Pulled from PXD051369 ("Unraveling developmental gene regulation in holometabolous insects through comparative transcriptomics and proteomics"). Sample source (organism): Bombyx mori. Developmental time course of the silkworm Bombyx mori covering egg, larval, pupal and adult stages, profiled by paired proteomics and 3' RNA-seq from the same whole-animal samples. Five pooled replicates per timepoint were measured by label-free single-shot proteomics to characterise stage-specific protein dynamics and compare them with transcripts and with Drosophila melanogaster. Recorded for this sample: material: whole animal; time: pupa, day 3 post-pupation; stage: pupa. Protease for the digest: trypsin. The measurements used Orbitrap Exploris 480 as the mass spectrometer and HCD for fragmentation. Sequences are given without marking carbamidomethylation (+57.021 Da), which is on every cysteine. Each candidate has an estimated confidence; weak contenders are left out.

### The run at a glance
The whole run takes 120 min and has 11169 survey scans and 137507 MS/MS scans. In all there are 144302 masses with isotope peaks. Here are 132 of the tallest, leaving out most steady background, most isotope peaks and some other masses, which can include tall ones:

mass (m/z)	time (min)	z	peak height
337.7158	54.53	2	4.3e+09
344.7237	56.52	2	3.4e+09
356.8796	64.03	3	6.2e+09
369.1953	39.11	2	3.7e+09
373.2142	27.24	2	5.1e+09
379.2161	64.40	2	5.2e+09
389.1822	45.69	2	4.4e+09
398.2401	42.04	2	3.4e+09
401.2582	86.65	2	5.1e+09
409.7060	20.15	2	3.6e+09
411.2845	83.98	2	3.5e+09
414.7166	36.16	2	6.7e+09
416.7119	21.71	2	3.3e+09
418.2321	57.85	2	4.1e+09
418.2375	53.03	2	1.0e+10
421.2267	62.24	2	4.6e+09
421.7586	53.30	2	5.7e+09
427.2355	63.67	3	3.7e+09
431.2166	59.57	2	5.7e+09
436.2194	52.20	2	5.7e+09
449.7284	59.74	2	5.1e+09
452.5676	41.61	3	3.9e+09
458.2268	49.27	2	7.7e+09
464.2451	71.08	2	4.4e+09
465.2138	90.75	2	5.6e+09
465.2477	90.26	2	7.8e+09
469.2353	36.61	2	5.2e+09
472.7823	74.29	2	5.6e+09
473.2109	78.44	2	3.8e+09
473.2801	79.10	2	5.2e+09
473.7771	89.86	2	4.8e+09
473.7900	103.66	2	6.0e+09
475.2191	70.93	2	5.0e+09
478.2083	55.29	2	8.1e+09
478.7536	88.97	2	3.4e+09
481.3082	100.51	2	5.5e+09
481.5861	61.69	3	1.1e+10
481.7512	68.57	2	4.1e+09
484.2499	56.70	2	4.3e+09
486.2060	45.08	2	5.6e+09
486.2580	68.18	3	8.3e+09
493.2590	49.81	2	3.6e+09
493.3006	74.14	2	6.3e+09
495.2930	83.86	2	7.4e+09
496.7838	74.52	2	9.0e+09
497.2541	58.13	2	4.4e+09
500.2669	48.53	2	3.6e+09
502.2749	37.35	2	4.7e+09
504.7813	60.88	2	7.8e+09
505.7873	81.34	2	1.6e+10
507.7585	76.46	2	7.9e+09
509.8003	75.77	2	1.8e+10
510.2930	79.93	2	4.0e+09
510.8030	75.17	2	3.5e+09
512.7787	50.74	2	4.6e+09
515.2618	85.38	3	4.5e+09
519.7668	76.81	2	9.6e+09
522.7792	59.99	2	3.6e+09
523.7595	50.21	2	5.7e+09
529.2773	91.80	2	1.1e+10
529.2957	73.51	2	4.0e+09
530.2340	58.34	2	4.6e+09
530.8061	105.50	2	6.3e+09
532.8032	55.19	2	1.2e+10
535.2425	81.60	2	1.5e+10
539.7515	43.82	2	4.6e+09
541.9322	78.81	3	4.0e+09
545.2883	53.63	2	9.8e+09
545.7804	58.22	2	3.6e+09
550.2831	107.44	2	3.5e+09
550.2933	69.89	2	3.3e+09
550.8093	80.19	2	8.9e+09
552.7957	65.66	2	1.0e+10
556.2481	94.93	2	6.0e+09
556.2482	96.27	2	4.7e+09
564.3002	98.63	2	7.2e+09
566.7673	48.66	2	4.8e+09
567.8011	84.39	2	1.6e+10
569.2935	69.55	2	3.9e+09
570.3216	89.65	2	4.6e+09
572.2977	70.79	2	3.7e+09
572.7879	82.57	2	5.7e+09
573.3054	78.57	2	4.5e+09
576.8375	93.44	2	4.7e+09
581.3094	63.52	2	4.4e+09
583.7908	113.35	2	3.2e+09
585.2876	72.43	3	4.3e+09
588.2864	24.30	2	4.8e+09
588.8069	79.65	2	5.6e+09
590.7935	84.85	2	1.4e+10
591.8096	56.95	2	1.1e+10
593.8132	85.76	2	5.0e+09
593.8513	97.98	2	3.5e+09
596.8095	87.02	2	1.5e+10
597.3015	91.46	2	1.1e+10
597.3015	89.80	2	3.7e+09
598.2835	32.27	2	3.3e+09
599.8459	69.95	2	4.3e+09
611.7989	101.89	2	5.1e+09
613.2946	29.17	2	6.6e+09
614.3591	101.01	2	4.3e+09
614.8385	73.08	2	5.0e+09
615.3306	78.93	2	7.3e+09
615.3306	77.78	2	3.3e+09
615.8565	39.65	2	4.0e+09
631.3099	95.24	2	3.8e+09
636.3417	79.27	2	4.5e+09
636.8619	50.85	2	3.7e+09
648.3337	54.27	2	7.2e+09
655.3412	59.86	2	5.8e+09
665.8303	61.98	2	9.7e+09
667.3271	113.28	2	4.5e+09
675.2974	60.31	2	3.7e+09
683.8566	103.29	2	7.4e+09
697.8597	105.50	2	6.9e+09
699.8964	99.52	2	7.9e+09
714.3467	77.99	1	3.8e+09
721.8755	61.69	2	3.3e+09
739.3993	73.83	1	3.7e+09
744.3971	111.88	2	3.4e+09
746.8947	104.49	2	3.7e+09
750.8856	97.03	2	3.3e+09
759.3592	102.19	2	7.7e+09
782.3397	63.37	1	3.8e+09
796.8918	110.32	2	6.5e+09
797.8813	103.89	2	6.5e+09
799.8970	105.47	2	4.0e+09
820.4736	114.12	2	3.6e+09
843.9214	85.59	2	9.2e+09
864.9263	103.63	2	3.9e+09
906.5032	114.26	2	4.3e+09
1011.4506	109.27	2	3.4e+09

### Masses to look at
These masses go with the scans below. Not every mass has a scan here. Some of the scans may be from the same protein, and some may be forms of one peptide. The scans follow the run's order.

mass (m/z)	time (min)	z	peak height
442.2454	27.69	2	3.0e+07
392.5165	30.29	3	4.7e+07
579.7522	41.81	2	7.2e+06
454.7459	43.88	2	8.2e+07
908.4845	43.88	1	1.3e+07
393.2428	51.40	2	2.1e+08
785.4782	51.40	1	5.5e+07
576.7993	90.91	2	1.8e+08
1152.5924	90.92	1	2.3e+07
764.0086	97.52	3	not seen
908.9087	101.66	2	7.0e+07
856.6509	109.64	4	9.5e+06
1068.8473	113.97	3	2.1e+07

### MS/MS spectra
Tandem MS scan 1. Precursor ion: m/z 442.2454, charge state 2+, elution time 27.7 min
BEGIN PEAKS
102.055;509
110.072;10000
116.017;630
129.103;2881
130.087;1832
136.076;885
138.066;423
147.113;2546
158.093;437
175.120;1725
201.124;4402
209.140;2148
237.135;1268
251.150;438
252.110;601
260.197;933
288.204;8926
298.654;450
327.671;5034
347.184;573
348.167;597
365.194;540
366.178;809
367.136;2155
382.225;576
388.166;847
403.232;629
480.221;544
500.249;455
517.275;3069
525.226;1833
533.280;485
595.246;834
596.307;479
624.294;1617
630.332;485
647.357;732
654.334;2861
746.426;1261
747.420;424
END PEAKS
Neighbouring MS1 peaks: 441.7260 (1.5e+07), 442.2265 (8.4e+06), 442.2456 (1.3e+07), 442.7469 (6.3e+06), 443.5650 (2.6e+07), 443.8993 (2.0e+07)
Best candidate: HVQCVLK (prob. 99%)
Protein: CHK kinase-like domain-containing protein (101744771, A0A8R2DNN7)
Annotation:
ion	m/z
y1+	147.113
y2+	260.197
y5+	647.357
y6+	746.426
b2+	237.135
b3+	365.194
b4+	525.226
b5+	624.294
y1-H2O+	129.103
y1-NH3+	130.087
y5-NH3+	630.332
b3-H2O+	347.184
b3-NH3+	348.167
a2+	209.140
VQC internal	388.166
Imm-H	110.072

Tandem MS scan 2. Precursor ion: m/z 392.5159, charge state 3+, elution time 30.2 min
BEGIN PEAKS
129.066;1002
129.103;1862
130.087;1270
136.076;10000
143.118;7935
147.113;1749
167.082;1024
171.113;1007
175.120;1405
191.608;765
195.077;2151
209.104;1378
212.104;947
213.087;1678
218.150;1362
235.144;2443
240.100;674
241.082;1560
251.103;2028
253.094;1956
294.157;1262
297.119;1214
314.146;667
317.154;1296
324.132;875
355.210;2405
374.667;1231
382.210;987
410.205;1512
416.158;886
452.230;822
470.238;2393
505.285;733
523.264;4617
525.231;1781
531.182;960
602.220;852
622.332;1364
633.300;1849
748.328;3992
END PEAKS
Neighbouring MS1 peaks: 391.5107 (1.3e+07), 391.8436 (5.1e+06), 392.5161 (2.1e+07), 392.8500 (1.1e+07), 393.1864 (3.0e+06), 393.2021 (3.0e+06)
Best candidate: QEGIDYDHAK (prob. 99%)
Protein: CHK kinase-like domain-containing protein (101744771, A0A8R2DNN7)
Annotation:
ion	m/z
y1+	147.113
y2+	218.150
y3+	355.210
y4+	470.238
y5+	633.300
y5++	317.154
y6+	748.328
y6++	374.667
y1-H2O+	129.103
y1-NH3+	130.087
y4-H2O+	452.230
b2-H2O+	240.100
b2-NH3+	241.082
b3-H2O+	297.119
b4-H2O+	410.205
b5-H2O+	525.231
GI-CO internal	143.118
GI internal	171.113
HA internal	209.104
DH internal	253.094
DHA internal	324.132
YDH internal	416.158
DYDH internal	531.182
Imm-Y	136.076

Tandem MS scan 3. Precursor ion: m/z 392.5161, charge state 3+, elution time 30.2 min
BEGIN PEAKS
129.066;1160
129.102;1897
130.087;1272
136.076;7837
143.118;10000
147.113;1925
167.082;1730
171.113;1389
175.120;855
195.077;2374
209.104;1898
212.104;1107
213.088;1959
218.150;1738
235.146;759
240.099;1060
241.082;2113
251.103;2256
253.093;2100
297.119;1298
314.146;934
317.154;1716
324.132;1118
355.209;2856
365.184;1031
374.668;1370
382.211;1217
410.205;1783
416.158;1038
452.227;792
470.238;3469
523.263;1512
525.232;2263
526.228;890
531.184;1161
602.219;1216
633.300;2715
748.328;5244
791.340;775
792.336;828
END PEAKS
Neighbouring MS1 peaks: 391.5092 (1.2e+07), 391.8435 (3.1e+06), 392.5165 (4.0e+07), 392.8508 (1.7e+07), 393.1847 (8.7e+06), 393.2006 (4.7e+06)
Same precursor as scan 2 and at about the same time. Shared peaks include scan 2's y1+, y2+, y3+, y4+, y5+, y5++, y6+ and y6++.
Best candidate: QEGIDYDHAK (prob. 99%)
Protein: CHK kinase-like domain-containing protein (101744771, A0A8R2DNN7)
Annotation:
ion	m/z
y1+	147.113
y2+	218.150
y3+	355.209
y4+	470.238
y5+	633.300
y5++	317.154
y6+	748.328
y6++	374.668
y1-H2O+	129.102
y1-NH3+	130.087
y4-H2O+	452.227
b2-H2O+	240.099
b2-NH3+	241.082
b3-H2O+	297.119
b4-H2O+	410.205
b5-H2O+	525.232
GI-CO internal	143.118
GI internal	171.113
HA internal	209.104
DH internal	253.093
DHA internal	324.132
YDH internal	416.158
DYDH internal	531.184
Imm-Y	136.076

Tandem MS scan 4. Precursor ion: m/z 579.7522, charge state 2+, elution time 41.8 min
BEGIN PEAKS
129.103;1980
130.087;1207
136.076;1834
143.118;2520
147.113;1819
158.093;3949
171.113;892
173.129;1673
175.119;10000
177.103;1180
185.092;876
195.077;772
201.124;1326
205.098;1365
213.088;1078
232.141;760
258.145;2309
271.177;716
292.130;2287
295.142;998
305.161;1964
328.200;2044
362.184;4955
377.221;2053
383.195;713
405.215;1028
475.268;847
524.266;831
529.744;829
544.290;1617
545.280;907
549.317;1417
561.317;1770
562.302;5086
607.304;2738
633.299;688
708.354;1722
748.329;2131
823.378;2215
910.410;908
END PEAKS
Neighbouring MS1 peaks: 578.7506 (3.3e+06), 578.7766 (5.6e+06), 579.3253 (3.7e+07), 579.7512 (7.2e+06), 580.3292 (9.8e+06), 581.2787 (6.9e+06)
Relative to scan 2, the neutral mass is about 17.04 Da lighter. Shared peaks include scan 2's y1+, y5+ and y6+.
Best candidate: (pyro)-QEGIDYDHAK (prob. 90%)
Protein: CHK kinase-like domain-containing protein (101744771, A0A8R2DNN7)
Annotation:
ion	m/z
y1+	147.113
y5+	633.299
y6+	748.329
y1-H2O+	129.103
y1-NH3+	130.087
y2-NH3+	201.124
a2+	213.088
Imm-Y	136.076

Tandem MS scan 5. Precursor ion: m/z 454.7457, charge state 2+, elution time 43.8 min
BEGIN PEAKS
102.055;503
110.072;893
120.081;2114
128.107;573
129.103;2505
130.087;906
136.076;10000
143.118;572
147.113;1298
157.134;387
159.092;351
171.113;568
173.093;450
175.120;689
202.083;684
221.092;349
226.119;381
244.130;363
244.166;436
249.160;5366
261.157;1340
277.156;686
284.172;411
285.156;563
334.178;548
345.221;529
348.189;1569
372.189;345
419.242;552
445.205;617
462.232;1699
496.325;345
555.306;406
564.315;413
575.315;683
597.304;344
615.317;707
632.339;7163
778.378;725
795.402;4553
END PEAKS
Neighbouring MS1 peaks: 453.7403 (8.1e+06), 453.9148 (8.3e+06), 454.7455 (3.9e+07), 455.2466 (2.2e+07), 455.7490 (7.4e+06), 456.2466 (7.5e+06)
Best candidate: IYGLNSNK (prob. 99%)
Protein: CHK kinase-like domain-containing protein (101744771, A0A8R2DNN7)
Annotation:
ion	m/z
y1+	147.113
y2+	261.157
y3+	348.189
y4+	462.232
y5+	575.315
y6+	632.339
y7+	795.402
b2+	277.156
b3+	334.178
y1-H2O+	129.103
y1-NH3+	130.087
y2-NH3+	244.130
y4-NH3+	445.205
y6-NH3+	615.317
y7-NH3+	778.378
a2+	249.160
GL-CO internal	143.118
GL internal	171.113
NS internal	202.083
YG internal	221.092
GLN internal	285.156
GLNS internal	372.189
Imm-Y	136.076

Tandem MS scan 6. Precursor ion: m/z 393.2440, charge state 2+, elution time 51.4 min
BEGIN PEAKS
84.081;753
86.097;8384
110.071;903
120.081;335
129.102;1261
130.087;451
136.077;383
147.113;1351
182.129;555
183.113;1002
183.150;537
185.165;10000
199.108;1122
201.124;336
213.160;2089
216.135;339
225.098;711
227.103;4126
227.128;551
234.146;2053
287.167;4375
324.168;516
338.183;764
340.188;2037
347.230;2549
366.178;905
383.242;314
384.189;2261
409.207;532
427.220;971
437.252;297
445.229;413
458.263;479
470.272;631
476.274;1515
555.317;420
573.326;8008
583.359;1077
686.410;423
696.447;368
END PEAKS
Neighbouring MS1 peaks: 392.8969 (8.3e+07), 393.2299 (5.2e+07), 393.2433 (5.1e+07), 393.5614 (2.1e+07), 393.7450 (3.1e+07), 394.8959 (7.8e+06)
Best candidate: VLPELSK (prob. 98%)
Protein: CHK kinase-like domain-containing protein (101744771, A0A8R2DNN7)
Annotation:
ion	m/z
y1+	147.113
y2+	234.146
y3+	347.230
y4+	476.274
y5+	573.326
y5++	287.167
y6+	686.410
b2+	213.160
y1-H2O+	129.102
y1-NH3+	130.087
y2-H2O+	216.135
y4-H2O+	458.263
y5-H2O+	555.317
a2+	185.165
LS-H2O internal	183.113
PE-CO internal	199.108
LS internal	201.124
PE internal	227.103
LPE internal	340.188
PELS internal	427.220
Imm-K-NH3	84.081
Imm-L/I	86.097

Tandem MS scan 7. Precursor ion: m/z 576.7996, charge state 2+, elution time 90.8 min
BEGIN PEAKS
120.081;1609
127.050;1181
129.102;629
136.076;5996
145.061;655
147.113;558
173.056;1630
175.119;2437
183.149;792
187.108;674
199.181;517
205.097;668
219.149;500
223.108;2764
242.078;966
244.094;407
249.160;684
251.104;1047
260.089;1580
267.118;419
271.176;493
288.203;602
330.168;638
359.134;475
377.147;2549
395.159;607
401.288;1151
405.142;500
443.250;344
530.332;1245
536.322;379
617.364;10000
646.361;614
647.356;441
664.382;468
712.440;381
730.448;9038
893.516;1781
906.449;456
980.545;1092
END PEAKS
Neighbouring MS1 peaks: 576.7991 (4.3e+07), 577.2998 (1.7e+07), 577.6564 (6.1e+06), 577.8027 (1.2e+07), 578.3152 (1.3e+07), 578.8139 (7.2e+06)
Best candidate: GDSYLSELIR (prob. 99%)
Protein: CHK kinase-like domain-containing protein (101744771, A0A8R2DNN7)
Annotation:
ion	m/z
y1+	175.119
y2+	288.203
y3+	401.288
y4+	530.332
y5+	617.364
y6+	730.448
y7+	893.516
y8+	980.545
b2+	173.056
b3+	260.089
y2-NH3+	271.176
y6-H2O+	712.440
b3-H2O+	242.078
b4-H2O+	405.142
a2+	145.061
SY-CO internal	223.108
SY internal	251.104
LSE internal	330.168
LSEL internal	443.250
Imm-Y	136.076

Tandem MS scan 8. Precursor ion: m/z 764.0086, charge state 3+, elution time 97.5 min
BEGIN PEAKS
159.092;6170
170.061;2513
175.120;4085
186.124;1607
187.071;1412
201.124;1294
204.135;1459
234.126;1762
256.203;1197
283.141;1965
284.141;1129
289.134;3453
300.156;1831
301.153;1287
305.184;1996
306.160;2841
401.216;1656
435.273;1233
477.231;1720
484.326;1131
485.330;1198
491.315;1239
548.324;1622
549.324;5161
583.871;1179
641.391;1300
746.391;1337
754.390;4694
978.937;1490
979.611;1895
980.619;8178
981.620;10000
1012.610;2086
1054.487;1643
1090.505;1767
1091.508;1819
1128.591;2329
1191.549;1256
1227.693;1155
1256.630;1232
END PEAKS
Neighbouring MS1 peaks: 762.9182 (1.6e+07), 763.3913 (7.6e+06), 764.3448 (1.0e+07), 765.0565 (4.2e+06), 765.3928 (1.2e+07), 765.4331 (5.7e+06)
Best candidate: WFGEETTFTHWEYVGDTGK (prob. 90%)
Protein: CHK kinase-like domain-containing protein (101744771, A0A8R2DNN7)
Annotation:
ion	m/z
y2+	204.135
y3+	305.184
y5+	477.231
y9+	1054.487
y10+	1191.549
y17++	978.937
y2-H2O+	186.124
a2+	306.160
Imm-W	159.092

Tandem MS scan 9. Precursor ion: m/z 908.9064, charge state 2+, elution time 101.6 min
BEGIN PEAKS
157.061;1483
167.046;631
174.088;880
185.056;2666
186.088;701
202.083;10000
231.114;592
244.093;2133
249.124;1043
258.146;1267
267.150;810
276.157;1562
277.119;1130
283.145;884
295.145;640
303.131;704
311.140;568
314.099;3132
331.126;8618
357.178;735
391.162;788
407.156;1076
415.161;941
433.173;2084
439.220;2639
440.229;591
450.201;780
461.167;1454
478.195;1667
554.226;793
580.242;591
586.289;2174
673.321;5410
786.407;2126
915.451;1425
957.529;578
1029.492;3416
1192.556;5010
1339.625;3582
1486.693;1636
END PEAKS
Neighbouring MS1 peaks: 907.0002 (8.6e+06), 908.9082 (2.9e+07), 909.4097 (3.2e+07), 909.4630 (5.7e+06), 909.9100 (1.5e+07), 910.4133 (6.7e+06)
Best candidate: SNEFFYNEISFYEK (prob. 99%)
Protein: CHK kinase-like domain-containing protein (101744771, A0A8R2DNN7)
Annotation:
ion	m/z
y2+	276.157
y3+	439.220
y4+	586.289
y5+	673.321
y6+	786.407
y7+	915.451
y8+	1029.492
y9+	1192.556
y10+	1339.625
y11+	1486.693
b2+	202.083
b3+	331.126
b4+	478.195
y2-H2O+	258.146
b2-NH3+	185.056
b3-NH3+	314.099
b4-NH3+	461.167
a2+	174.088
a3+	303.131
a4+	450.201
NE internal	244.093
EF-CO internal	249.124
FF-CO internal	267.150
EF internal	277.119
FY-CO internal	283.145
FF internal	295.145
FY internal	311.140
NEI internal	357.178
NEF internal	391.162
YNE internal	407.156
FYNE internal	554.226

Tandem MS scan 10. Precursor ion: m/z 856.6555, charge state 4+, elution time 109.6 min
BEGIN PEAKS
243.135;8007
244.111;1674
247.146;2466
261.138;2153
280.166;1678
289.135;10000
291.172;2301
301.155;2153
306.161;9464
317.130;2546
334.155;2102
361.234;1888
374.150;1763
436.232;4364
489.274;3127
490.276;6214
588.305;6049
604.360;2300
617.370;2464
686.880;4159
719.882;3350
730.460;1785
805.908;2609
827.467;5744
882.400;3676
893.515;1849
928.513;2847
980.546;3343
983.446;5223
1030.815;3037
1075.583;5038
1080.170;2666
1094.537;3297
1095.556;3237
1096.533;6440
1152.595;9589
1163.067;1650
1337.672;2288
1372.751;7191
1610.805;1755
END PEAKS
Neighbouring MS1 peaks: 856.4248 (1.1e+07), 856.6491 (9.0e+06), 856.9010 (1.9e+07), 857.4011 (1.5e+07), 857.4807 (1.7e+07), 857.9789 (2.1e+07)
Compared with scan 7, the neutral mass is about 2271.01 Da heavier. The peaks in common include scan 7's y5+, y7+ and y8+.
Best candidate: WFGEETTFTHWEYVGDTGKGDSYLSELIR (prob. 90%)
Protein: CHK kinase-like domain-containing protein (101744771, A0A8R2DNN7)
Annotation:
ion	m/z
y5+	617.370
y7+	893.515
y8+	980.546
y10+	1152.595
y13++	719.882
y15+	1610.805
y15++	805.908
y19++	1094.537
y20++	1163.067
y27+++	1030.815
b2+	334.155
a2+	306.161
Apparently also in the isolation window: ELVPSIFTPENLNIK [z=2] - b2+ 243.135, y7+ 827.467, y8+ 928.513, y9+ 1075.583, y12+ 1372.751

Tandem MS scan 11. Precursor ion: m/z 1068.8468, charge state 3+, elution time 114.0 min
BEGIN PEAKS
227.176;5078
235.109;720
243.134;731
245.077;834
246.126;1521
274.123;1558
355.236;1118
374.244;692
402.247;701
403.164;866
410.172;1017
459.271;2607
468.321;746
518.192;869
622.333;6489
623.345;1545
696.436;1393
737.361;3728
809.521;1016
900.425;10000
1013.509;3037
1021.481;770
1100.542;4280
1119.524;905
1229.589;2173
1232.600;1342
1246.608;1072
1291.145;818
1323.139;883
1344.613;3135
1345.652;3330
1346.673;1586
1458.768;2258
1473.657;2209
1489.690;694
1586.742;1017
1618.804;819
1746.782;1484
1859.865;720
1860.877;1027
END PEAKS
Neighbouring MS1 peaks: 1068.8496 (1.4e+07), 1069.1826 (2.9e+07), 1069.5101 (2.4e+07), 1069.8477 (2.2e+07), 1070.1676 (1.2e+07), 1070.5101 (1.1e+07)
Best candidate: LLFSYVDGVHDVICLEDESIYDYGGAVR (prob. 99%)
Protein: CHK kinase-like domain-containing protein (101744771, A0A8R2DNN7)
Annotation:
ion	m/z
y4+	402.247
y5+	459.271
y6+	622.333
y7+	737.361
y8+	900.425
y9+	1013.509
y10+	1100.542
y11+	1229.589
y12+	1344.613
y13+	1473.657
y14+	1586.742
y15+	1746.782
y16+	1859.865
y26++	1489.690
b2+	227.176
b3+	374.244
b11+	1246.608
b13+	1458.768
b14+	1618.804
FS internal	235.109
LE internal	243.134
ED internal	245.077
IC internal	274.123
CLE internal	403.164
CLED internal	518.192
y16+ 13C	1860.877

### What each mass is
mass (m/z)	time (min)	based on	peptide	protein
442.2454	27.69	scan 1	HVQCVLK	CHK kinase-like domain-containing protein (A0A8R2DNN7)
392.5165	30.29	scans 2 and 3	QEGIDYDHAK	CHK kinase-like domain-containing protein (A0A8R2DNN7)
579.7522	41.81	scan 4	(pyro)-QEGIDYDHAK	CHK kinase-like domain-containing protein (A0A8R2DNN7)
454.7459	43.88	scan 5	IYGLNSNK	CHK kinase-like domain-containing protein (A0A8R2DNN7)
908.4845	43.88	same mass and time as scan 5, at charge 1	IYGLNSNK	CHK kinase-like domain-containing protein (A0A8R2DNN7)
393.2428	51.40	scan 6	VLPELSK	CHK kinase-like domain-containing protein (A0A8R2DNN7)
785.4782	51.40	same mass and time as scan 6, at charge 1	VLPELSK	CHK kinase-like domain-containing protein (A0A8R2DNN7)
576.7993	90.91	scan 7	GDSYLSELIR	CHK kinase-like domain-containing protein (A0A8R2DNN7)
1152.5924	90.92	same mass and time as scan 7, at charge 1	GDSYLSELIR	CHK kinase-like domain-containing protein (A0A8R2DNN7)
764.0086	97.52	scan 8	WFGEETTFTHWEYVGDTGK	CHK kinase-like domain-containing protein (A0A8R2DNN7)
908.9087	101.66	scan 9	SNEFFYNEISFYEK	CHK kinase-like domain-containing protein (A0A8R2DNN7)
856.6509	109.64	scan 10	WFGEETTFTHWEYVGDTGKGDSYLSELIR	CHK kinase-like domain-containing protein (A0A8R2DNN7)
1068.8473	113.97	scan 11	LLFSYVDGVHDVICLEDESIYDYGGAVR	CHK kinase-like domain-containing protein (A0A8R2DNN7)

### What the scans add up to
- Scans 1, 2, 3, 4, 5, 6, 7, 8, 9, 10 and 11: 9 peptides of CHK kinase-like domain-containing protein (101744771, A0A8R2DNN7). These scans cover residues 36-64, 67-74, 78-84, 98-118 and 135-172 of its 429 residues.